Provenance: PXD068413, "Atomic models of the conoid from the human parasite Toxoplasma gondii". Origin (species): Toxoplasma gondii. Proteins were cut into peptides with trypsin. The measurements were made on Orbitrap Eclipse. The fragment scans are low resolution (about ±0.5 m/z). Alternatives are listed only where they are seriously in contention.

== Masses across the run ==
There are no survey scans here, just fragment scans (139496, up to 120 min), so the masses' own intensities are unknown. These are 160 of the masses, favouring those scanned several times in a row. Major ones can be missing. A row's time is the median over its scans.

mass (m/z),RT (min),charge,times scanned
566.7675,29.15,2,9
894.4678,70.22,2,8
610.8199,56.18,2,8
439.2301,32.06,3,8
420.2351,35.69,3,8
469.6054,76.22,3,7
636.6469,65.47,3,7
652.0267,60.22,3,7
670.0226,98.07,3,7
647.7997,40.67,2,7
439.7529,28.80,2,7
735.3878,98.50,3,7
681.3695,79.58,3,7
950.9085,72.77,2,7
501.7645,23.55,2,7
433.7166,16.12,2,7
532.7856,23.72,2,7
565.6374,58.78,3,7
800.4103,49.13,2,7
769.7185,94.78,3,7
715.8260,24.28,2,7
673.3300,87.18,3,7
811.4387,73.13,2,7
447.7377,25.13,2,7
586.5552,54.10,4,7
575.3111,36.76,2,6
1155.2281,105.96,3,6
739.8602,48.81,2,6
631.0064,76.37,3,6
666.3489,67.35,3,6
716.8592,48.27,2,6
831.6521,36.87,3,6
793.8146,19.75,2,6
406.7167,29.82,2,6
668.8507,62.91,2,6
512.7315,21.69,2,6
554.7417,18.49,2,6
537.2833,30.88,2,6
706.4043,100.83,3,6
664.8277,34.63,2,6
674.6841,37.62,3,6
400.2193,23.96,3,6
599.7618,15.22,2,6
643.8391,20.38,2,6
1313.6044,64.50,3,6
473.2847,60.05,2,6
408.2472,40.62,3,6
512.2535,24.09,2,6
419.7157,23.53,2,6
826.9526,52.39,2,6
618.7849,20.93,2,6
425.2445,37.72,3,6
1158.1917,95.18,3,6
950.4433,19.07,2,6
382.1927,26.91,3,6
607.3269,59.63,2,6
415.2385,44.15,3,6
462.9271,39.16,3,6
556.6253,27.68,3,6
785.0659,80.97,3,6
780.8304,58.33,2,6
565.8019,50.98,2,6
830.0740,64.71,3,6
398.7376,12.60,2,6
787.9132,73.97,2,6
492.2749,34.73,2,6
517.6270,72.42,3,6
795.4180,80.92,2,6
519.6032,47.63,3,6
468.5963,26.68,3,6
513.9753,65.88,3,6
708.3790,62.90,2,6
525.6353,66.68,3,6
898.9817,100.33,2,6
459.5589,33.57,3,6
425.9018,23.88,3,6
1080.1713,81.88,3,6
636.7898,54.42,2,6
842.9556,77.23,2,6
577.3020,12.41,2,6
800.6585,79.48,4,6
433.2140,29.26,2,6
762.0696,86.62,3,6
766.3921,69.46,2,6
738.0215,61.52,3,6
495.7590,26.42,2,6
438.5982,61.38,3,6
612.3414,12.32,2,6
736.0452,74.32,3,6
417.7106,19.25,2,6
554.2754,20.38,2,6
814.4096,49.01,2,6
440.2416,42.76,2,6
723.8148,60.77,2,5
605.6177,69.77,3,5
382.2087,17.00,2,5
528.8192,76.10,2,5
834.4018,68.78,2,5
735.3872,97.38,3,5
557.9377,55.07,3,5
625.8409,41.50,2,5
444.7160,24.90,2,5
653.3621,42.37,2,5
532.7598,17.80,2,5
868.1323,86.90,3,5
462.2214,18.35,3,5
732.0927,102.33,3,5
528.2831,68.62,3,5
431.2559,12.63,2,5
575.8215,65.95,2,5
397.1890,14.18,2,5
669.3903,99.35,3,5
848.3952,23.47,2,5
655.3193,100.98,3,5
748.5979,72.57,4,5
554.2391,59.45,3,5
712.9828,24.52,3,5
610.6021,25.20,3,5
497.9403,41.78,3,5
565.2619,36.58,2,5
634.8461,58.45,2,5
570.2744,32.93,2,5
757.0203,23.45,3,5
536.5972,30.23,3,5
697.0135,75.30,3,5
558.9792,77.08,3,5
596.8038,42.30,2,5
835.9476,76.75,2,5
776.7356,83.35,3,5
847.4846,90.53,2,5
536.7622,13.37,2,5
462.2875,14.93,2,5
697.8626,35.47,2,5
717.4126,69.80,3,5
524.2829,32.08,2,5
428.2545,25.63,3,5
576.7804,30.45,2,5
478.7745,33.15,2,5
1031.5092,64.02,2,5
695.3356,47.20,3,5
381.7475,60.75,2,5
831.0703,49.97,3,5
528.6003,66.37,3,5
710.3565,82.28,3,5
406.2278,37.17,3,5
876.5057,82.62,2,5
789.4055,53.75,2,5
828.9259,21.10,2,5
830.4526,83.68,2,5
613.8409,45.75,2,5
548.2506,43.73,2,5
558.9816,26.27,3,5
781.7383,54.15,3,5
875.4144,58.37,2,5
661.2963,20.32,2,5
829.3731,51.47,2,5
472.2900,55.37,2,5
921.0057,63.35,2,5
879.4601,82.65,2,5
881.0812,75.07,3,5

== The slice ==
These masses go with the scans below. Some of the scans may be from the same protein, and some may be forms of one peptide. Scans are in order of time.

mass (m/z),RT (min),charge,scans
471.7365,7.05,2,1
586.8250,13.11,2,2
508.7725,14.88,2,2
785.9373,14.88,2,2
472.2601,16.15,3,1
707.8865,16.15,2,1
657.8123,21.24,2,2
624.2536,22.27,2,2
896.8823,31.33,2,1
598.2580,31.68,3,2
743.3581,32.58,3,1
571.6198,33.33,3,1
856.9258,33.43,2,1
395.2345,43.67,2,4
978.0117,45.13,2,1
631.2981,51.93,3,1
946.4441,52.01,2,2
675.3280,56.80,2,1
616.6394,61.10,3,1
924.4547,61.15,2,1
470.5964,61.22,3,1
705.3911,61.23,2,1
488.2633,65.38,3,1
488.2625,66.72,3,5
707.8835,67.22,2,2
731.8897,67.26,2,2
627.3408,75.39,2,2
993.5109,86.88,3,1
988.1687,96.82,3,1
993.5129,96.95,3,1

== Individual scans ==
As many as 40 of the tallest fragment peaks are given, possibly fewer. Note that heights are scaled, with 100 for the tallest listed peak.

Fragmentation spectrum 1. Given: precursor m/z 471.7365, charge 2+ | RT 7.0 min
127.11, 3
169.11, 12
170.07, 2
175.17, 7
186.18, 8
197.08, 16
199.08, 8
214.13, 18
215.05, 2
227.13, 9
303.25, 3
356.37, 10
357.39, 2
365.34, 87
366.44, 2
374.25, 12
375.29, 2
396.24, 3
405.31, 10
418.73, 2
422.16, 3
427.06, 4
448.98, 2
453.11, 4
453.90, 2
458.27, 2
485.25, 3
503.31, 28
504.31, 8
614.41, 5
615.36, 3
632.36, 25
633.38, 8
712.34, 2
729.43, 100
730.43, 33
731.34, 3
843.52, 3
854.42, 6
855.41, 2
Rank 1: VNPEEAQR (high)
Protein: Uncharacterized protein (TGRH88_044710, A0A7J6JZC8)
Marked peaks: y1 (175.17) | a2 (186.18) | b2-NH3 (197.08) | b2 (214.13) | y2 (303.25) | y6-H2O^2 or y3-H2O (356.37) | y6^2 (365.34) | y3 (374.25) | y3 13C (375.29) | y4-H2O (485.25) | y4 (503.31) | y4 13C (504.31) | y5-H2O (614.41) | y5 (632.36) | y5 13C (633.38) | y6-NH3 (712.34) | y6 (729.43) | y6 13C (730.43) | y7 (843.52)

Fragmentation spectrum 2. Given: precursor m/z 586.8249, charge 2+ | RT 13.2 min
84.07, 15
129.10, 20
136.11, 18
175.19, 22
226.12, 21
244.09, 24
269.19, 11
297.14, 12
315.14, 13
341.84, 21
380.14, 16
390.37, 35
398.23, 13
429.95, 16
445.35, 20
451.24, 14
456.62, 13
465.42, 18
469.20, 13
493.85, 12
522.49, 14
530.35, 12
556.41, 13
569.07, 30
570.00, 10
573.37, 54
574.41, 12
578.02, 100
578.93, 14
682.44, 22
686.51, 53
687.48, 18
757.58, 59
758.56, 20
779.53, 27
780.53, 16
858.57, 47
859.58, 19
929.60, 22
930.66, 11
Rank 1: ENATAIQAAKR (high)
Protein: Uncharacterized protein (TGRH88_044710, A0A7J6JZC8)
Marked peaks: y1 (175.19) | b2-H2O (226.12) | b2 (244.09) | b3-H2O (297.14) | b3 (315.14) | b4-H2O (398.23) | y8^2 (429.95) | y4 (445.35) | y9^2 (465.42) | b5-H2O (469.20) | y10^2 (522.49) | y5-NH3 (556.41) | y5 (573.37) | y5 13C (574.41) | parent-H2O^2 (578.02) | y6 (686.51) | y6 13C (687.48) | y7 (757.58) | y7 13C (758.56) | y8 (858.57) | y8 13C (859.58) | y9 (929.60) | y9 13C (930.66)

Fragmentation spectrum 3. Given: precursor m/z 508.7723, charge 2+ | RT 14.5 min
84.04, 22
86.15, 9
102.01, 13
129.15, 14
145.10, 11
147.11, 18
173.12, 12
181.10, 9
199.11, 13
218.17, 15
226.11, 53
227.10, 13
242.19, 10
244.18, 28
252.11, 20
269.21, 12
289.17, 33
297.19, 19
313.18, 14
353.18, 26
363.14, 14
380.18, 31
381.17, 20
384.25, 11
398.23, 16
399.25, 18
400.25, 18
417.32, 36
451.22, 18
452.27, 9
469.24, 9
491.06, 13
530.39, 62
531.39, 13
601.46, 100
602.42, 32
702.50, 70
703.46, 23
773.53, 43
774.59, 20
Relative to scan 2, the neutral mass is about 156.11 Da lighter. Recurring here: scan 2's b2. Moved by the same mass: that scan's y4 to 289.17 (y3 here), y5 to 417.32 (y4 here), y6 to 530.39 (y5 here), y7 to 601.46 (y6 here), y8 to 702.50 (y7 here).
Rank 1: ENATAIQAAK (high)
Protein: Uncharacterized protein (TGRH88_044710, A0A7J6JZC8)
Marked peaks: Imm-L/I (86.15) | y1-H2O (129.15) | y1 (147.11) | y2 (218.17) | b2-H2O (226.11) | b2 (244.18) | y3 (289.17) | b3-H2O (297.19) | b4-H2O (398.23) | b4-NH3 or y4-H2O (399.25) | y4-NH3 (400.25) | y4 (417.32) | b5-H2O (469.24) | y5 (530.39) | y5 13C (531.39) | y6 (601.46) | y6 13C (602.42) | y7 (702.50) | y7 13C (703.46) | y8 (773.53) | y8 13C (774.59)

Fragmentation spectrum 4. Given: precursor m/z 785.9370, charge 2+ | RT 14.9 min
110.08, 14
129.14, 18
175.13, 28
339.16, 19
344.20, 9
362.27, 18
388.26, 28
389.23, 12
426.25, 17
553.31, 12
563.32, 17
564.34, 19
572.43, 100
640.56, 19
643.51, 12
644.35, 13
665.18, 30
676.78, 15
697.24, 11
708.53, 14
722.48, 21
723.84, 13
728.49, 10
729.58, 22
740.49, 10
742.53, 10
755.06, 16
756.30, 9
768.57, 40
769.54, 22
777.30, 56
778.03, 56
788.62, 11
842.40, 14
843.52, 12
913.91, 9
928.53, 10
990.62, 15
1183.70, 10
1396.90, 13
Rank 1: IERENATAIQAAKR (fairly high)
Protein: Uncharacterized protein (TGRH88_044710, A0A7J6JZC8)
Marked peaks: y1 (175.13) | y12^2 (665.18) | y13^2 (729.58) | y7-NH3 (740.49) | parent-H2O^2 (777.30) | b13 (1396.90)

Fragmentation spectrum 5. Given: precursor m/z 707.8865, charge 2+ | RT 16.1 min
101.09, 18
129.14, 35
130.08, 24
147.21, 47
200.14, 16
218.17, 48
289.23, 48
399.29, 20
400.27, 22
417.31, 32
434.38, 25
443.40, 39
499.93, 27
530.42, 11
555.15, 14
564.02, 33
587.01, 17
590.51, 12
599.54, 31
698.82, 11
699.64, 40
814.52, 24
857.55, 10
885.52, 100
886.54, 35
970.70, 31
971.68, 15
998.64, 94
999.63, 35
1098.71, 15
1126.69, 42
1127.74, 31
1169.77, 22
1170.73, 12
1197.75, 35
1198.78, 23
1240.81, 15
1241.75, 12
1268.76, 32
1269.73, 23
Relative to scan 3, the neutral mass is about 398.23 Da heavier. The peaks in common include scan 3's y1, y2, y3, y4 and y5.
Rank 1: IERENATAIQAAK (high)
Protein: Uncharacterized protein (TGRH88_044710, A0A7J6JZC8)
Marked peaks: y1-H2O (129.14) | y1 (147.21) | y2-H2O (200.14) | y2 (218.17) | y3 (289.23) | b3 (399.29) | y4-NH3 (400.27) | y4 (417.31) | b8^2 (443.40) | b9^2 or y10-H2O^2 (499.93) | y5 (530.42) | b10^2 (564.02) | y11^2 (587.01) | b11-H2O^2 (590.51) | b11^2 (599.54) | parent-H2O^2 (698.82) | b7 (814.52) | a8 (857.55) | b8 (885.52) | b8 13C (886.54) | b9 (998.64) | b9 13C (999.63) | a10 (1098.71) | b10 (1126.69) | b10 13C (1127.74) | b11 (1197.75) | b11 13C (1198.78) | b12 (1268.76) | b12 13C (1269.73)

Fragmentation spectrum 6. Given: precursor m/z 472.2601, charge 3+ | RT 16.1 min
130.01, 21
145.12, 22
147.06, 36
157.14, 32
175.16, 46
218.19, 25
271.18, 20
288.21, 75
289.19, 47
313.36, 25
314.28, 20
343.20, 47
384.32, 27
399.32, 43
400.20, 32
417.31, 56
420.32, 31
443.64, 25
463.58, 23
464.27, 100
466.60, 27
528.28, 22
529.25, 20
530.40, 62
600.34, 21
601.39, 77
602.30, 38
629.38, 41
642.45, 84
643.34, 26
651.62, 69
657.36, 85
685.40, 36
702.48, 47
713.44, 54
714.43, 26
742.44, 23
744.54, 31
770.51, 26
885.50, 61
Same neutral mass as scan 5, at another charge and at about the same time. Shared peaks include that scan's b3, b8, y1, y2, y4 and y5.
Rank 1: IERENATAIQAAK (high)
Protein: Uncharacterized protein (TGRH88_044710, A0A7J6JZC8)
Marked peaks: y3^2 (145.12) | y1 (147.06) | y2 (218.19) | y3-H2O (271.18) | b3 (399.32) | y4 (417.31) | parent-H2O^3 (466.60) | b4 (528.28) | y5 (530.40) | y6 (601.39) | y6 13C (602.30) | b5 (642.45) | b5 13C (643.34) | y12^2 (651.62) | y7 (702.48) | b6 (713.44) | b6 13C (714.43) | b8 (885.50)

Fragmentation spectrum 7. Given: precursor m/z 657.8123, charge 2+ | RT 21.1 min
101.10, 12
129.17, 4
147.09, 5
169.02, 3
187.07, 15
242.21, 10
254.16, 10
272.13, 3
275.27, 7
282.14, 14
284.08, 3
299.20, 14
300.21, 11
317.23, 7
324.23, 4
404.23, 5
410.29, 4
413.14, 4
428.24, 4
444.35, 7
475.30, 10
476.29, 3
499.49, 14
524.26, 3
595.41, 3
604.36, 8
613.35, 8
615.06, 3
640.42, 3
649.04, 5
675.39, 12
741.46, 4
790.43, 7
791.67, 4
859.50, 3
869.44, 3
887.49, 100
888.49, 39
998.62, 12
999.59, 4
Rank 1: EGLQPDAEAEGAK (high)
Protein: Uncharacterized protein (TGRH88_044710, A0A7J6JZC8)
Marked peaks: y1-H2O (129.17) | y1 (147.09) | b2-H2O (169.02) | b2 (187.07) | a3 (272.13) | y3 (275.27) | b3-H2O (282.14) | b3 (300.21) | y4 (404.23) | b4-H2O (410.29) | b4 (428.24) | y9^2 (444.35) | y5 (475.30) | y5 13C (476.29) | y10-H2O^2 (499.49) | y6 (604.36) | b6 (640.42) | parent-H2O^2 (649.04) | y7 (675.39) | y8 (790.43) | y9-H2O (869.44) | y9 (887.49) | y9 13C (888.49)

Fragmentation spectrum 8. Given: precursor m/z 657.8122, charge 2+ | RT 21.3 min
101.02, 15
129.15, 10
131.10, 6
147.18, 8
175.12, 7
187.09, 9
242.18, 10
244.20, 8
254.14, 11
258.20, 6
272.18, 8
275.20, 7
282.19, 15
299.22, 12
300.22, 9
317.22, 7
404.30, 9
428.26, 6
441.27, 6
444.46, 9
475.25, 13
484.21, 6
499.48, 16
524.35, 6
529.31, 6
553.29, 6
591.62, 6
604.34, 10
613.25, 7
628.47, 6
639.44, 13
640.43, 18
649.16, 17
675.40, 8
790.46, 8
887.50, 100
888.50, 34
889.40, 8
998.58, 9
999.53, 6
The same precursor as scan 7 and at about the same time. Shared peaks include that scan's y3, y4, y5, y6, y7, y8, y9 and y9^2.
Rank 1: EGLQPDAEAEGAK (high)
Protein: Uncharacterized protein (TGRH88_044710, A0A7J6JZC8)
Marked peaks: y1-H2O (129.15) | y1 (147.18) | b2 (187.09) | y3-NH3 (258.20) | a3 (272.18) | y3 (275.20) | b3-H2O (282.19) | b3 (300.22) | y4 (404.30) | b4 (428.26) | y9^2 (444.46) | y5 (475.25) | y10-H2O^2 (499.48) | y6 (604.34) | b6 (640.43) | parent-H2O^2 (649.16) | y7 (675.40) | y8 (790.46) | y9 (887.50) | y9 13C (888.50) | y10-NH3 (998.58) | y10-NH3 13C (999.53)

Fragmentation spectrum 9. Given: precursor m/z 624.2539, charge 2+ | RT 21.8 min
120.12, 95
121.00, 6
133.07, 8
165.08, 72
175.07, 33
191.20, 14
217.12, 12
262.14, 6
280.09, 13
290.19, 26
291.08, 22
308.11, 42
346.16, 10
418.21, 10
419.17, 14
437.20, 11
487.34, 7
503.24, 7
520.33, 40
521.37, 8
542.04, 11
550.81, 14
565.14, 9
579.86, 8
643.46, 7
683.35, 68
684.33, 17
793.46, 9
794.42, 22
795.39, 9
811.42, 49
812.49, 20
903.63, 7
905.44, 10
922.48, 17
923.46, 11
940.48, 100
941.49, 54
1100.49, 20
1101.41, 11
Rank 1: FC(cam)EQYTEDR (high)
Protein: Uncharacterized protein (TGRH88_044710, A0A7J6JZC8)
Marked peaks: y1 (175.07) | a2 (280.09) | y2 or b2-H2O (290.19) | b2 (308.11) | b3-H2O or y3 (419.17) | b3 (437.20) | y4-NH3 (503.24) | y4 (520.33) | y4 13C (521.37) | y8^2 (550.81) | b4 (565.14) | y5 (683.35) | y5 13C (684.33) | y6-H2O (793.46) | y6-NH3 (794.42) | y6-NH3 13C (795.39) | y6 (811.42) | y6 13C (812.49) | y7-H2O (922.48) | y7 (940.48) | y7 13C (941.49) | y8 (1100.49) | y8 13C (1101.41)

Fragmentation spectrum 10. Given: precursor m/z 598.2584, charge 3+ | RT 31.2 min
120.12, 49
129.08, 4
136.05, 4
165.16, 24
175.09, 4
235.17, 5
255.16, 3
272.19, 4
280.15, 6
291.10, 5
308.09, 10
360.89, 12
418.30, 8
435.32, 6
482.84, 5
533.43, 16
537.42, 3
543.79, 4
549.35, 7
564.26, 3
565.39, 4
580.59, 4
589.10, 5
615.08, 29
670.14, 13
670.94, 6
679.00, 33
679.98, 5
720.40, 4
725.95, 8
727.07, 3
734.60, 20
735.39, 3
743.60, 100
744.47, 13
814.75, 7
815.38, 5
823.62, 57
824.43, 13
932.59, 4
Against scan 9, the neutral mass is about 545.26 Da heavier. The peaks in common include that scan's b2, b4 and y1. Shifted by that mass, divided by the ion's charge: scan 9's y8^2 to 823.62 (y12^2 here).
Rank 1: FC(cam)EQYTEDREYPR (high)
Protein: Uncharacterized protein (TGRH88_044710, A0A7J6JZC8)
Marked peaks: Imm-F (120.12) | Imm-Y (136.05) | y1 (175.09) | y2-NH3 (255.16) | y2 (272.19) | a2 (280.15) | b2 (308.09) | y5^2 (360.89) | y3 (435.32) | y7^2 (482.84) | y8^2 (533.43) | y4 (564.26) | b4 (565.39) | y9^2 or b9^2 (615.08) | y10-H2O^2 or y10-NH3^2 (670.14) | y10^2 (679.00) | y5 (720.40) | y11-H2O^2 (734.60) | y11^2 (743.60) | y12^2 (823.62)

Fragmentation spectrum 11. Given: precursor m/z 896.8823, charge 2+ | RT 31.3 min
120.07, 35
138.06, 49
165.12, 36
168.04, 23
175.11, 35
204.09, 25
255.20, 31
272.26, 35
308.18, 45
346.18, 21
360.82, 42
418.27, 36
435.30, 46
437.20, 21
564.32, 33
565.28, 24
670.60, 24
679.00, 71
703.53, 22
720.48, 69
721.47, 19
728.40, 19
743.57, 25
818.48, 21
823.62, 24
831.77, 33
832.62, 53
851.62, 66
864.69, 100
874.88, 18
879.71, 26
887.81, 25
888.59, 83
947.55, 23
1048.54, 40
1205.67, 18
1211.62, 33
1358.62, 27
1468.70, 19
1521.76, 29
Same neutral mass as scan 10, at another charge and at about the same time. Recurring here: that scan's y1, y2, y3, y4, y5, y10^2, y11^2 and y12^2.
Rank 1: FC(cam)EQYTEDREYPR (high)
Protein: Uncharacterized protein (TGRH88_044710, A0A7J6JZC8)
Marked peaks: y1 (175.11) | y2-NH3 (255.20) | y2 (272.26) | b2 (308.18) | y6^2 or y3-NH3 (418.27) | y3 (435.30) | b3 (437.20) | y4 (564.32) | b4 (565.28) | y10^2 (679.00) | y5 (720.48) | y5 13C (721.47) | b5 (728.40) | y11^2 (743.57) | y6-NH3 (818.48) | y12^2 (823.62) | parent-H2O^2 (887.81) | y7-NH3 (947.55) | y8-NH3 (1048.54) | y9-NH3 or b9-H2O (1211.62) | b10 (1358.62) | y11-NH3 (1468.70) | b11 (1521.76)

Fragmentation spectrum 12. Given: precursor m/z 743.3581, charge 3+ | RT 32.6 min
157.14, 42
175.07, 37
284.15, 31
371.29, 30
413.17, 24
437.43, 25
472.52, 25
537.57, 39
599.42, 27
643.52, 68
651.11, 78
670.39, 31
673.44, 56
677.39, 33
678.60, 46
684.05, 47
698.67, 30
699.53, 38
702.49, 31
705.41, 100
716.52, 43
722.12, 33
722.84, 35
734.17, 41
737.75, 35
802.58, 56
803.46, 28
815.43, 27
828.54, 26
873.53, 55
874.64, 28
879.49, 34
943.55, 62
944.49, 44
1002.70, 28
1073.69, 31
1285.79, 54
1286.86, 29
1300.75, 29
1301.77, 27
Rank 1: DPM(ox)REGLQPDAEAEGAKIER (fairly high)
Protein: Uncharacterized protein (TGRH88_044710, A0A7J6JZC8)
Marked peaks: y1-H2O (157.14) | y1 (175.07) | y8^2 (437.43) | b8^2 (472.52) | y10^2 (537.57) | y5-NH3 (599.42) | y12^2 (643.52) | y6 (673.44) | b12^2 (678.60) | b6 (702.49) | parent-H2O^3 (737.75) | y7 (802.58) | y7 13C (803.46) | b7 (815.43) | y8 (873.53) | y8 13C (874.64) | b8 (943.55) | b8 13C (944.49) | y9 (1002.70) | y10 (1073.69) | y12 (1285.79) | y12 13C (1286.86)

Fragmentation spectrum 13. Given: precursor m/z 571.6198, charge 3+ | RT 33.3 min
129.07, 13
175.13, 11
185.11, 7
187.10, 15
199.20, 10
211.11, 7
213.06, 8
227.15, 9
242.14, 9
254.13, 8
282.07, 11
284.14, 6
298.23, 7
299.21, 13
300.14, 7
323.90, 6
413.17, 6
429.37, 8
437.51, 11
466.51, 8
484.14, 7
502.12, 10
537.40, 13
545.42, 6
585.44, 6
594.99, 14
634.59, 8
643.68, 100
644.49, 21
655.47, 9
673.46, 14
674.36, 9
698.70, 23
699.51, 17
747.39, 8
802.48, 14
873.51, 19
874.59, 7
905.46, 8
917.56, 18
Relative to scan 7, this peptide measures about 398.23 Da heavier. Shared peaks include that scan's b2. Moved by the same mass, divided by the ion's charge: that scan's y1 to 545.42 (y4 here), y3 to 673.46 (y6 here), y4 to 802.48 (y7 here), y5 to 873.51 (y8 here), y9^2 to 643.68 (y12^2 here).
Rank 1: EGLQPDAEAEGAKIER (high)
Protein: Uncharacterized protein (TGRH88_044710, A0A7J6JZC8)
Marked peaks: y1 (175.13) | b2 (187.10) | b3-H2O (282.07) | y8^2 (437.51) | y9^2 (502.12) | y10^2 (537.40) | y4 (545.42) | y11^2 (594.99) | y12-H2O^2 (634.59) | y12^2 (643.68) | y6-H2O (655.47) | y6 (673.46) | y7 (802.48) | y8 (873.51) | y8 13C (874.59)

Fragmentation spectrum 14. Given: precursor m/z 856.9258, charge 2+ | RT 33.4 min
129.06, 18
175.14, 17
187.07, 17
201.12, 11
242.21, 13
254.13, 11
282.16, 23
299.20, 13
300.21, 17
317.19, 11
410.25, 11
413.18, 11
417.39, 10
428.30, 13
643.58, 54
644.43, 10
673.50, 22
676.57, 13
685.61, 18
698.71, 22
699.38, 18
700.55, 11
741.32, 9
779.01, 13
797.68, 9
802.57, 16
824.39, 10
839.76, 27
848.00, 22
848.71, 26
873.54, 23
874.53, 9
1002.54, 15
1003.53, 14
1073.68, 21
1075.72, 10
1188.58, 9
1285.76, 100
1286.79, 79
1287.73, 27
The same neutral mass as scan 13, in a different charge state and at about the same time. Shared peaks include that scan's b2, y1, y6, y7, y8 and y12^2.
Rank 1: EGLQPDAEAEGAKIER (high)
Protein: Uncharacterized protein (TGRH88_044710, A0A7J6JZC8)
Marked peaks: y1 (175.14) | b2 (187.07) | b3-H2O (282.16) | b3 (300.21) | b4-H2O (410.25) | y3 (417.39) | b4 (428.30) | y12^2 (643.58) | y6 (673.50) | y7 (802.57) | parent-H2O^2 (848.00) | y8 (873.54) | y8 13C (874.53) | y9 (1002.54) | y10 (1073.68) | y11 (1188.58) | y12 (1285.76) | y12 13C (1286.79)

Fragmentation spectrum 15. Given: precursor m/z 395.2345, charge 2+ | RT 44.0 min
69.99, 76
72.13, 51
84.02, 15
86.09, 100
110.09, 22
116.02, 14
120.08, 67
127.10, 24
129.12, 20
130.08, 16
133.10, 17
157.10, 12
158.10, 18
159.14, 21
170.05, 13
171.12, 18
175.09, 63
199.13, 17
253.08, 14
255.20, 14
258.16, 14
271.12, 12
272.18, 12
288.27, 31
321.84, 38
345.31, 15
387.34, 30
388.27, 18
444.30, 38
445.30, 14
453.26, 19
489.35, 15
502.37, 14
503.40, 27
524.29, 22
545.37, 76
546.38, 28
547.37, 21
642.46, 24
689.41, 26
Rank 1: FPTVGLR (high)
Protein: Uncharacterized protein (TGRH88_044710, A0A7J6JZC8)
Marked peaks: Imm-P (69.99) | Imm-V (72.13) | Imm-L/I (86.09) | y1-H2O (157.10) | y1-NH3 (158.10) | y1 (175.09) | y2 (288.27) | y6^2 (321.84) | y3 (345.31) | y4 (444.30) | b5 (502.37) | y5 (545.37) | y5 13C (546.38) | y6 (642.46)

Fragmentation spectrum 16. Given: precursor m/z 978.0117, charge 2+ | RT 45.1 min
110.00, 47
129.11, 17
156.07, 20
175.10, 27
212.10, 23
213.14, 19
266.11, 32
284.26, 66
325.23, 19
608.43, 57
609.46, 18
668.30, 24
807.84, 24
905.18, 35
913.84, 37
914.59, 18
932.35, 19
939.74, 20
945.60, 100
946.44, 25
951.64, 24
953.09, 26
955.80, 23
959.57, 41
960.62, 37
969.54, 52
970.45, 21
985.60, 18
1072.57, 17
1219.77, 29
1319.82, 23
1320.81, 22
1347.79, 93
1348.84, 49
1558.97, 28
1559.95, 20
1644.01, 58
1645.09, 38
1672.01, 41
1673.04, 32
Rank 1: LVEAIREC(cam)TFQPNIHK (high)
Protein: Uncharacterized protein (TGRH88_044710, A0A7J6JZC8)
Marked peaks: Imm-H (110.00) | y2 (284.26) | y5 (608.43) | y5 13C (609.46) | y13^2 (807.84) | b15^2 (905.18) | b9 (1072.57) | b10 (1219.77) | a11 (1319.82) | b11 (1347.79) | b11 13C (1348.84) | b13 (1558.97) | b13 13C (1559.95) | b14 (1672.01) | b14 13C (1673.04)

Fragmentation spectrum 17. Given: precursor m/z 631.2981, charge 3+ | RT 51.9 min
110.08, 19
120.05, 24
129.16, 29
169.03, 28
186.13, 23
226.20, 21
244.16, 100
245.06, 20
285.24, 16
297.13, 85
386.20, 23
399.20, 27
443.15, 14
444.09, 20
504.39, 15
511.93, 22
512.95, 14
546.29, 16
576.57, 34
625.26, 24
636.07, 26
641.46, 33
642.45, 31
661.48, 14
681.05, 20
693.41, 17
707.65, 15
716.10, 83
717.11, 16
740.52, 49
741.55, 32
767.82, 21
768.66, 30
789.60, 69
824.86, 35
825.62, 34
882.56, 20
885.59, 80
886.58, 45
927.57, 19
Rank 1: EGQFC(cam)TFHPAVNPYPK (high)
Protein: Uncharacterized protein (TGRH88_044710, A0A7J6JZC8)
Marked peaks: Imm-H (110.08) | Imm-F (120.05) | y1-H2O (129.16) | b2-H2O (169.03) | y2-H2O (226.20) | y2 (244.16) | b3-H2O (297.13) | y8^2 (443.15) | b4-H2O (444.09) | y4 or b8^2 (504.39) | y9^2 (511.93) | parent-H2O^3 (625.26) | y11^2 (636.07) | y12^2 (716.10) | y13^2 (789.60) | b14^2 (824.86) | y8 (885.59) | y8 13C (886.58)

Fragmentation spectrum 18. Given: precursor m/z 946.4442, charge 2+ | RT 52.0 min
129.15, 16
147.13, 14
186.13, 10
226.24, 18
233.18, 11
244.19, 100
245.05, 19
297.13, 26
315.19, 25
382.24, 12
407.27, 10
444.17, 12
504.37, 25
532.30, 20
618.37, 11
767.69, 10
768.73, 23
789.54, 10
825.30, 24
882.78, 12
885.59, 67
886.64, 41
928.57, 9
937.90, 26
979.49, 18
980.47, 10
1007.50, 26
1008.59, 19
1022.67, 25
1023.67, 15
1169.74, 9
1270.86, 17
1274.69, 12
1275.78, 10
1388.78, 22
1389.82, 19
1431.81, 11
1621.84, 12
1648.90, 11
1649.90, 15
The same neutral mass as scan 17, at another charge and at about the same time. Recurring here: that scan's y2, y8 and y13^2.
Rank 1: EGQFC(cam)TFHPAVNPYPK (high)
Protein: Uncharacterized protein (TGRH88_044710, A0A7J6JZC8)
Marked peaks: y1-H2O (129.15) | y1 (147.13) | y2-H2O (226.24) | y2 (244.19) | b3-H2O (297.13) | b3 (315.19) | y3 (407.27) | b4-H2O (444.17) | y4 (504.37) | y5 (618.37) | y13^2 (789.54) | y8 (885.59) | y8 13C (886.64) | a8 (979.49) | b8 (1007.50) | b8 13C (1008.59) | y9 (1022.67) | y9 13C (1023.67) | y10 (1169.74) | y11 (1270.86) | b11 (1274.69) | b11 13C (1275.78) | b12 (1388.78) | b12 13C (1389.82) | b14 (1648.90)

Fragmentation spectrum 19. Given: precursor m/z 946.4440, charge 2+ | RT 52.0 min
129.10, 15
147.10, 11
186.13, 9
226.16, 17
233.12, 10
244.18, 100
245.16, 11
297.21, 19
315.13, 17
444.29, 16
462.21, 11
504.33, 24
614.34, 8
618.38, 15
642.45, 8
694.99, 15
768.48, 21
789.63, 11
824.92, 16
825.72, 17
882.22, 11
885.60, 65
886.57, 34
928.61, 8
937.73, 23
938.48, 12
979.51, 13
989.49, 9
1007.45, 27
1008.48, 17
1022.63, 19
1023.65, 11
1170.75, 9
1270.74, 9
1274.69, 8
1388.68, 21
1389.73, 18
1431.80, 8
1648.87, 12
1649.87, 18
The same precursor as scan 18 and at about the same time. Recurring here: that scan's y1, y2, y4, y5, y8, y9, y11 and y13^2.
Rank 1: EGQFC(cam)TFHPAVNPYPK (high)
Protein: Uncharacterized protein (TGRH88_044710, A0A7J6JZC8)
Marked peaks: y1-H2O (129.10) | y1 (147.10) | y2-H2O (226.16) | y2 (244.18) | b3-H2O (297.21) | b3 (315.13) | b4-H2O (444.29) | b4 (462.21) | y4 (504.33) | y5 (618.38) | b12^2 (694.99) | y13^2 (789.63) | b14^2 (824.92) | y15^2 (882.22) | y8 (885.60) | y8 13C (886.57) | parent-H2O^2 (937.73) | b8-H2O (989.49) | b8 (1007.45) | b8 13C (1008.48) | y9 (1022.63) | y9 13C (1023.65) | y11 (1270.74) | b11 (1274.69) | b12 (1388.68) | b12 13C (1389.73) | b14 (1648.87)

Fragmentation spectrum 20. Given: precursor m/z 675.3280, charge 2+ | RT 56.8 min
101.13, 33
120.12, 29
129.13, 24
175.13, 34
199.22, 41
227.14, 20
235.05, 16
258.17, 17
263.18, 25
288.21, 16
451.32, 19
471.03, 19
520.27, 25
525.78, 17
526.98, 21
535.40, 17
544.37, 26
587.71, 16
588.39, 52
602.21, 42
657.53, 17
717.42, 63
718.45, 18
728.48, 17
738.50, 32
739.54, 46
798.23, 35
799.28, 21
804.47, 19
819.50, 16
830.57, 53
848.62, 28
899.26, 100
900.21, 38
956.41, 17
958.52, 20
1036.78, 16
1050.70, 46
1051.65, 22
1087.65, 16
Rank 1: FDEQIEHYLR (high)
Protein: Uncharacterized protein (TGRH88_044710, A0A7J6JZC8)
Marked peaks: y1 (175.13) | a2 (235.05) | b2 (263.18) | y2 (288.21) | y3 (451.32) | y7-H2O^2 (471.03) | b4 (520.27) | y8-H2O^2 (535.40) | y8^2 (544.37) | y4 (588.39) | y9^2 (602.21) | y5 (717.42) | y5 13C (718.45) | y6 (830.57) | y7 (958.52) | y8 (1087.65)

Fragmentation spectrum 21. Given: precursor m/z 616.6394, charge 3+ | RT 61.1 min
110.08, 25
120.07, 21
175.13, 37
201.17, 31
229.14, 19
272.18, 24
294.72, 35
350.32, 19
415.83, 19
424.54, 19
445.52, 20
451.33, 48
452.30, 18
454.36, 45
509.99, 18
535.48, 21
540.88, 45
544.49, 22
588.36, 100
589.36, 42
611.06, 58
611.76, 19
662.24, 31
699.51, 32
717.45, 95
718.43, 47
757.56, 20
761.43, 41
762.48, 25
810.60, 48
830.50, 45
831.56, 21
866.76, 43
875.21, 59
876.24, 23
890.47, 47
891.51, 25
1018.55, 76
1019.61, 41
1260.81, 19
Against scan 20, the neutral mass is about 498.25 Da heavier. The peaks in common include that scan's y1, y3, y4, y5, y6 and y8^2. Moved by the same mass: scan 20's b2 to 761.43 (b6 here), b4 to 1018.55 (b8 here).
Rank 1: VENRFDEQIEHYLR (high)
Protein: Uncharacterized protein (TGRH88_044710, A0A7J6JZC8)
Marked peaks: Imm-H (110.08) | Imm-F (120.07) | y1 (175.13) | a2 (201.17) | b2 (229.14) | y4^2 (294.72) | y6^2 (415.83) | b7^2 (445.52) | y3 (451.33) | y3 13C (452.30) | b8^2 (509.99) | y8-H2O^2 (535.48) | y12^3 (540.88) | y8^2 (544.49) | y4 (588.36) | y4 13C (589.36) | parent-H2O^3 (611.06) | b11^2 (699.51) | y5 (717.45) | y5 13C (718.43) | b6 (761.43) | b6 13C (762.48) | y12^2 (810.60) | y6 (830.50) | y6 13C (831.56) | y13^2 (875.21) | b7 (890.47) | b7 13C (891.51) | b8 (1018.55) | b8 13C (1019.61) | b10 (1260.81)

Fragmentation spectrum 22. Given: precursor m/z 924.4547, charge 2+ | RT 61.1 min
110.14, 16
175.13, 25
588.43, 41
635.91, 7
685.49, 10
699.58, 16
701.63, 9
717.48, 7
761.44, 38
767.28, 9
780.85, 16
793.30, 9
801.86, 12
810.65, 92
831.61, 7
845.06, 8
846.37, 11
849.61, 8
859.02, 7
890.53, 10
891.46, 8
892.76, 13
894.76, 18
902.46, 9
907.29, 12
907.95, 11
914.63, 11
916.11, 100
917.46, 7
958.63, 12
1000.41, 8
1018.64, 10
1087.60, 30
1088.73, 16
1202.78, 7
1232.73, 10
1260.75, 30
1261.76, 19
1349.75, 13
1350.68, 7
The same neutral mass as scan 21, at another charge and at about the same time. Shared peaks include that scan's b6, b7, b8, b10, y1, y4, y5 and y12^2.
Rank 1: VENRFDEQIEHYLR (high)
Protein: Uncharacterized protein (TGRH88_044710, A0A7J6JZC8)
Marked peaks: Imm-H (110.14) | y1 (175.13) | y4 (588.43) | b11^2 or y5-H2O (699.58) | y5 (717.48) | b6 (761.44) | y12^2 (810.65) | b7 (890.53) | y7 (958.63) | b8-H2O (1000.41) | b8 (1018.64) | y8 (1087.60) | y8 13C (1088.73) | y9 (1202.78) | a10 (1232.73) | b10 (1260.75) | b10 13C (1261.76) | y10 (1349.75) | y10 13C (1350.68)

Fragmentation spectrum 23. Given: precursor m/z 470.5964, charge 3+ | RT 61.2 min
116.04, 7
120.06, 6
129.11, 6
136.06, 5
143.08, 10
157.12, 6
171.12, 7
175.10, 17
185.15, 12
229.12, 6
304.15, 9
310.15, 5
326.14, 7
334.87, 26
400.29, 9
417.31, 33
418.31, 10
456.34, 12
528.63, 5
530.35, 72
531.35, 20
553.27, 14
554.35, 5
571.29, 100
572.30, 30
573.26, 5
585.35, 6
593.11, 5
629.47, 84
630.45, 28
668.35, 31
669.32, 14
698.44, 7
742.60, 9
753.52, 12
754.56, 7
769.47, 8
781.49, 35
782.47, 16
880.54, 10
Rank 1: RSPDDPLVILER (high)
Protein: Uncharacterized protein (TGRH88_044710, A0A7J6JZC8)
Marked peaks: a1 (129.11) | y1-H2O (157.12) | b3^2 (171.12) | y1 (175.10) | y2 (304.15) | b6^2 (334.87) | y3-NH3 (400.29) | y3 (417.31) | y3 13C (418.31) | b4 (456.34) | y4 (530.35) | y4 13C (531.35) | b5-H2O (553.27) | b5 (571.29) | b5 13C (572.30) | y5 (629.47) | y5 13C (630.45) | b6 (668.35) | b6 13C (669.32) | y6 (742.60) | b7 (781.49) | b7 13C (782.47) | b8 (880.54)

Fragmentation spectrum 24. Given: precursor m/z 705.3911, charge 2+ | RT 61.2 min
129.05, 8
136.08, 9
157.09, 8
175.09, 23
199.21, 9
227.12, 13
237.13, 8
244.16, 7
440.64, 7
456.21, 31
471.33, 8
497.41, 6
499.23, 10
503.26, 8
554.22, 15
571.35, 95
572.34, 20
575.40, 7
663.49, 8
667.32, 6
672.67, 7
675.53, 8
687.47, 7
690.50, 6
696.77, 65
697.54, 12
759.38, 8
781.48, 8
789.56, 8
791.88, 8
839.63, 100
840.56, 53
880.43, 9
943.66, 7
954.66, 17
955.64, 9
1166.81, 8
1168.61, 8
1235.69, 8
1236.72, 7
Same neutral mass as scan 23, at another charge and at about the same time. Shared peaks include scan 23's b4, b5, b7, b8 and y1.
Rank 1: RSPDDPLVILER (high)
Protein: Uncharacterized protein (TGRH88_044710, A0A7J6JZC8)
Marked peaks: a1 (129.05) | y1-H2O (157.09) | y1 (175.09) | b2-NH3 (227.12) | b2 (244.16) | b4 (456.21) | b9^2 (497.41) | b5-NH3 (554.22) | b5 (571.35) | b5 13C (572.34) | parent-H2O^2 (696.77) | b7 (781.48) | y7 (839.63) | y7 13C (840.56) | b8 (880.43) | y8 (954.66) | y8 13C (955.64) | y10 (1166.81) | b11 (1235.69)

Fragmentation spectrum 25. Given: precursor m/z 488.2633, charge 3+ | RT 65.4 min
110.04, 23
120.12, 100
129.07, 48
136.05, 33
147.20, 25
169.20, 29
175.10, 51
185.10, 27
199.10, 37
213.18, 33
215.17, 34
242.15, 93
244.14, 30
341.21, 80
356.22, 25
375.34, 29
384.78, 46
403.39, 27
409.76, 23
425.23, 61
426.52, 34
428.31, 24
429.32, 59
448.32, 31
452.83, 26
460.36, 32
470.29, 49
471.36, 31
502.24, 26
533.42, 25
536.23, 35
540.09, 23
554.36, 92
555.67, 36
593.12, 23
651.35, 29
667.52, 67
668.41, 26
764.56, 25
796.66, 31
Rank 1: FFKPYILEYSR (fairly high)
Protein: Uncharacterized protein (TGRH88_044710, A0A7J6JZC8)
Marked peaks: Imm-F (120.12) | Imm-Y (136.05) | y1 (175.10) | y2-H2O (244.14) | y3 (425.23) | b4-H2O (502.24) | y4 (554.36) | y5 (667.52) | y5 13C (668.41) | b6 (796.66)

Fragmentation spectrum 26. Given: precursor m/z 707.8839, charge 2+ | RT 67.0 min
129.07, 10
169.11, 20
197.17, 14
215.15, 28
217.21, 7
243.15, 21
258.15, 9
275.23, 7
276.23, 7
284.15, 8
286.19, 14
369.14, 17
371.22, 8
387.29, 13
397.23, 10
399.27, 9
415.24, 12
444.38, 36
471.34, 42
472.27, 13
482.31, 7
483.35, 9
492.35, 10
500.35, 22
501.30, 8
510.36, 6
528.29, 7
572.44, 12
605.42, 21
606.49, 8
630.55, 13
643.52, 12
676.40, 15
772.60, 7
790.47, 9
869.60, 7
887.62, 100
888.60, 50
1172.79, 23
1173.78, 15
Rank 1: GGIGSRPC(cam)EVRVK (fairly high)
Marked peaks: y1-H2O (129.07) | y7^2 (444.38) | y4-H2O (483.35) | a6 (500.35) | b6-H2O (510.36) | b6 (528.29) | y5 (630.55) | y6-H2O (772.60) | y6 (790.47) | y7-H2O (869.60) | y7 (887.62) | y7 13C (888.60)

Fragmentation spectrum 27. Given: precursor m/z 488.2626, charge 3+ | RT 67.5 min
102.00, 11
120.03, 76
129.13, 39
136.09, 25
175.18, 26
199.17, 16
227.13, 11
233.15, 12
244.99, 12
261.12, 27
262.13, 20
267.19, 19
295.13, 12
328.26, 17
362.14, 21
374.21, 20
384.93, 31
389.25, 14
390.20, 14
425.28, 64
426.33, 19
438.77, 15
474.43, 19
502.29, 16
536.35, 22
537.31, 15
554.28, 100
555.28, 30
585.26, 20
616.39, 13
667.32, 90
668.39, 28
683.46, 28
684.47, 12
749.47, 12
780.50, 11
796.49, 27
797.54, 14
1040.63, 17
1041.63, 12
The same precursor as scan 25, but 2 min later. Recurring here: scan 25's b6, y1, y3, y4 and y5.
Rank 1: FFKPYILEYSR (high)
Protein: Uncharacterized protein (TGRH88_044710, A0A7J6JZC8)
Marked peaks: Imm-F (120.03) | Imm-Y (136.09) | y1 (175.18) | a2 (267.19) | b2 (295.13) | y3 (425.28) | y3 13C (426.33) | b4-H2O (502.29) | y4-H2O (536.35) | y4 (554.28) | y4 13C (555.28) | y9^2 (585.26) | y5 (667.32) | y5 13C (668.39) | b5 (683.46) | b5 13C (684.47) | y6 (780.50) | b6 (796.49) | b6 13C (797.54) | y8 (1040.63) | y8 13C (1041.63)

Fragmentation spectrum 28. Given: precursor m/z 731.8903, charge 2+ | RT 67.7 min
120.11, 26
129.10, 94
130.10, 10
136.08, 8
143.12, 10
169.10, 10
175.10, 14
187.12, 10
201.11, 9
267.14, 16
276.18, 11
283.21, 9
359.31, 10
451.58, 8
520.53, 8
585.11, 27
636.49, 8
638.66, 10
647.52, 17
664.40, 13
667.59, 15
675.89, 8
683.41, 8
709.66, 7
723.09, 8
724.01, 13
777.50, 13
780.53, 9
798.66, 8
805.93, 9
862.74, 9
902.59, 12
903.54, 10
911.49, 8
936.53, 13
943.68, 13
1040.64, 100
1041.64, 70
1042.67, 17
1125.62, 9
The same neutral mass as scan 27, at another charge and at about the same time. Recurring here: that scan's b5, y1, y5, y6, y8 and y9^2.
Rank 1: FFKPYILEYSR (high)
Protein: Uncharacterized protein (TGRH88_044710, A0A7J6JZC8)
Marked peaks: Imm-Y (136.08) | y1 (175.10) | a2 (267.14) | b4 (520.53) | y9^2 (585.11) | y5 (667.59) | b5 (683.41) | parent-H2O^2 (723.09) | y6 (780.53) | y7 (943.68) | y8 (1040.64) | y8 13C (1041.64)

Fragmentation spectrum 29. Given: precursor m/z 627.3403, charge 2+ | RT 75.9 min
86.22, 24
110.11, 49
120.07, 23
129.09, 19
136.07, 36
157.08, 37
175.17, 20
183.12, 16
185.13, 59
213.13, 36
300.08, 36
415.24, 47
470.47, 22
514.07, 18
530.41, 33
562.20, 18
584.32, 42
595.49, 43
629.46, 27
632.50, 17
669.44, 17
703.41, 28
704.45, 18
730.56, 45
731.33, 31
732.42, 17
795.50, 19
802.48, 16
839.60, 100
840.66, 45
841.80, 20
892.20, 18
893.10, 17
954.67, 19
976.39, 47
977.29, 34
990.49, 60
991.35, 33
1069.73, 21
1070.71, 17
Compared with scan 23, the neutral mass is about 156.10 Da lighter. Shared peaks include scan 23's y1, y4 and y5. Shifted by that mass: that scan's b4 to 300.08 (b3 here), b5 to 415.24 (b4 here).
Rank 1: SPDDPLVILER (high)
Protein: Uncharacterized protein (TGRH88_044710, A0A7J6JZC8)
Marked peaks: Imm-L/I (86.22) | a2 or y1-H2O (157.08) | y1 (175.17) | b2 (185.13) | b3 (300.08) | b4 (415.24) | y4 (530.41) | y10^2 (584.32) | y5 (629.46) | y7 (839.60) | y7 13C (840.66) | y8 (954.67) | y9 (1069.73) | y9 13C (1070.71)

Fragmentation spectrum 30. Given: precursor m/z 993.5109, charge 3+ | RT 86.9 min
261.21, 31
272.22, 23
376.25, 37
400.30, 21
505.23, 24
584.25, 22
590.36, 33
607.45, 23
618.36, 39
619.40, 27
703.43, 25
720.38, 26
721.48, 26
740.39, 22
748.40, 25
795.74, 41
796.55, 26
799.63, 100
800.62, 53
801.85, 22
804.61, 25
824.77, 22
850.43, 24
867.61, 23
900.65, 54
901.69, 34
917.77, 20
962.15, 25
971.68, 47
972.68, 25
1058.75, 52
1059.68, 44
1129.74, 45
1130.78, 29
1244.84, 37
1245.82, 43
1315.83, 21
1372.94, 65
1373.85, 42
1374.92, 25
Rank 1: QHNQVIM(ox)LNVDANLGADASATPALFVPR (fairly high)
Protein: Uncharacterized protein (TGRH88_044710, A0A7J6JZC8)
Marked peaks: y2 (272.22) | y7^2 (400.30) | b5-NH3 (590.36) | b5 (607.45) | b6-NH3 (703.43) | b6 (720.38) | y7 (799.63) | b7-NH3 (850.43) | b7 (867.61) | y8 (900.65) | y8 13C (901.69) | y9 (971.68) | y9 13C (972.68) | y10 (1058.75) | y10 13C (1059.68) | y11 (1129.74) | y11 13C (1130.78) | y12 (1244.84) | y13 (1315.83) | y14 (1372.94) | y14 13C (1373.85)

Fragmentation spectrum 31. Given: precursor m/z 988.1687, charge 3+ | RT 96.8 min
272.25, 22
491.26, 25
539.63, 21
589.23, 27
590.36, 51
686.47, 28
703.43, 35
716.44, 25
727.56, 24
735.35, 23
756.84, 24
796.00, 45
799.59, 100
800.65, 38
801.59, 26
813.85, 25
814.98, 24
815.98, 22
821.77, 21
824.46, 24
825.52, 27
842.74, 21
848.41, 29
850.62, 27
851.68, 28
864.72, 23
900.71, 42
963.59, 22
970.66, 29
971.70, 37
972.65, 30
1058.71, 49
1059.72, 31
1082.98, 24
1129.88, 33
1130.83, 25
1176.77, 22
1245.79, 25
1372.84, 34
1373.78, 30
Compared with scan 30, the neutral mass is about 16.03 Da lighter. Shared peaks include scan 30's y2, y7, y8, y9, y10, y11 and y14.
Rank 1: QHNQVIMLNVDANLGADASATPALFVPR (fairly high)
Protein: Uncharacterized protein (TGRH88_044710, A0A7J6JZC8)
Marked peaks: y2 (272.25) | b4-NH3 (491.26) | b5-NH3 (590.36) | b6-NH3 (703.43) | b14^2 (796.00) | y7 (799.59) | b15^2 (824.46) | y8 (900.71) | y9 (971.70) | y10 (1058.71) | y10 13C (1059.72) | b21^2 (1082.98) | y11 (1129.88) | y11 13C (1130.83) | y14 (1372.84) | y14 13C (1373.78)

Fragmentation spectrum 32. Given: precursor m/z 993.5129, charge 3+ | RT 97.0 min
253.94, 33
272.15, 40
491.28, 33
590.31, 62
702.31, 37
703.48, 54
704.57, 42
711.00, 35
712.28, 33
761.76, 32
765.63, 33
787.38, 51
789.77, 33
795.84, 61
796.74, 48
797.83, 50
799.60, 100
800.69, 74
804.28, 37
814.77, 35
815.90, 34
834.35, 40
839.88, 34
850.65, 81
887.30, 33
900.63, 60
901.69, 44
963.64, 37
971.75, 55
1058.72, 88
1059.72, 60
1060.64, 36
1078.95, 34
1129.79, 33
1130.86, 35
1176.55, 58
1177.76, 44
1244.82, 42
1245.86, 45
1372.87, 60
Same precursor as scan 30, but 10 min later. Recurring here: that scan's y2, y7, y8, y9, y10, y11, y12 and y14.
Rank 1: QHNQVIM(ox)LNVDANLGADASATPALFVPR (fairly high)
Protein: Uncharacterized protein (TGRH88_044710, A0A7J6JZC8)
Marked peaks: y2 (272.15) | b6-NH3 (703.48) | y7 (799.60) | b14^2 (804.28) | y8 (900.63) | y8 13C (901.69) | y9 (971.75) | y10 (1058.72) | y10 13C (1059.72) | y11 (1129.79) | y12 (1244.82) | y14 (1372.87)

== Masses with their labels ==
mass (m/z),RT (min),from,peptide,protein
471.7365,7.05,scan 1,VNPEEAQR,Uncharacterized protein (A0A7J6JZC8)
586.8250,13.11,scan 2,ENATAIQAAKR,Uncharacterized protein (A0A7J6JZC8)
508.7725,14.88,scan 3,ENATAIQAAK,Uncharacterized protein (A0A7J6JZC8)
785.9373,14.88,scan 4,IERENATAIQAAKR,Uncharacterized protein (A0A7J6JZC8)
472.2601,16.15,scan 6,IERENATAIQAAK,Uncharacterized protein (A0A7J6JZC8)
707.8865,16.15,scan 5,IERENATAIQAAK,Uncharacterized protein (A0A7J6JZC8)
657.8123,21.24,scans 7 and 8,EGLQPDAEAEGAK,Uncharacterized protein (A0A7J6JZC8)
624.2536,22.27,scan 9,FC(cam)EQYTEDR,Uncharacterized protein (A0A7J6JZC8)
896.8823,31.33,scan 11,FC(cam)EQYTEDREYPR,Uncharacterized protein (A0A7J6JZC8)
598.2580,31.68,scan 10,FC(cam)EQYTEDREYPR,Uncharacterized protein (A0A7J6JZC8)
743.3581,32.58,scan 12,DPM(ox)REGLQPDAEAEGAKIER,Uncharacterized protein (A0A7J6JZC8)
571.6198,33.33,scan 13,EGLQPDAEAEGAKIER,Uncharacterized protein (A0A7J6JZC8)
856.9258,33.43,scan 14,EGLQPDAEAEGAKIER,Uncharacterized protein (A0A7J6JZC8)
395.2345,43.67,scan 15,FPTVGLR,Uncharacterized protein (A0A7J6JZC8)
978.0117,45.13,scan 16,LVEAIREC(cam)TFQPNIHK,Uncharacterized protein (A0A7J6JZC8)
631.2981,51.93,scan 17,EGQFC(cam)TFHPAVNPYPK,Uncharacterized protein (A0A7J6JZC8)
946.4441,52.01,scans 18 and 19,EGQFC(cam)TFHPAVNPYPK,Uncharacterized protein (A0A7J6JZC8)
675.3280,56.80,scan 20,FDEQIEHYLR,Uncharacterized protein (A0A7J6JZC8)
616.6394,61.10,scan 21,VENRFDEQIEHYLR,Uncharacterized protein (A0A7J6JZC8)
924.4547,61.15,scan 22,VENRFDEQIEHYLR,Uncharacterized protein (A0A7J6JZC8)
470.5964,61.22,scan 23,RSPDDPLVILER,Uncharacterized protein (A0A7J6JZC8)
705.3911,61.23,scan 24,RSPDDPLVILER,Uncharacterized protein (A0A7J6JZC8)
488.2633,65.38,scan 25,FFKPYILEYSR,Uncharacterized protein (A0A7J6JZC8)
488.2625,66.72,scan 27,FFKPYILEYSR,Uncharacterized protein (A0A7J6JZC8)
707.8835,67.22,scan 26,GGIGSRPC(cam)EVRVK,-
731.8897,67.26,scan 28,FFKPYILEYSR,Uncharacterized protein (A0A7J6JZC8)
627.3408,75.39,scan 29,SPDDPLVILER,Uncharacterized protein (A0A7J6JZC8)
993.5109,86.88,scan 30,QHNQVIM(ox)LNVDANLGADASATPALFVPR,Uncharacterized protein (A0A7J6JZC8)
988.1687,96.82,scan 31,QHNQVIMLNVDANLGADASATPALFVPR,Uncharacterized protein (A0A7J6JZC8)
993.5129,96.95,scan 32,QHNQVIM(ox)LNVDANLGADASATPALFVPR,Uncharacterized protein (A0A7J6JZC8)

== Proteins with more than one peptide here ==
- Scans 1, 2, 3, 4, 5, 6, 7, 8, 9, 10, 11, 12, 13, 14, 15, 16, 17, 18, 19, 20, 21, 22, 23, 24, 25, 27, 28, 29, 30, 31 and 32: 19 peptides of Uncharacterized protein (TGRH88_044710, A0A7J6JZC8). These scans cover residues 376-406, 410-437, 475-493, 528-534, 536-549, 566-581 and 591-631 of its 1010 residues.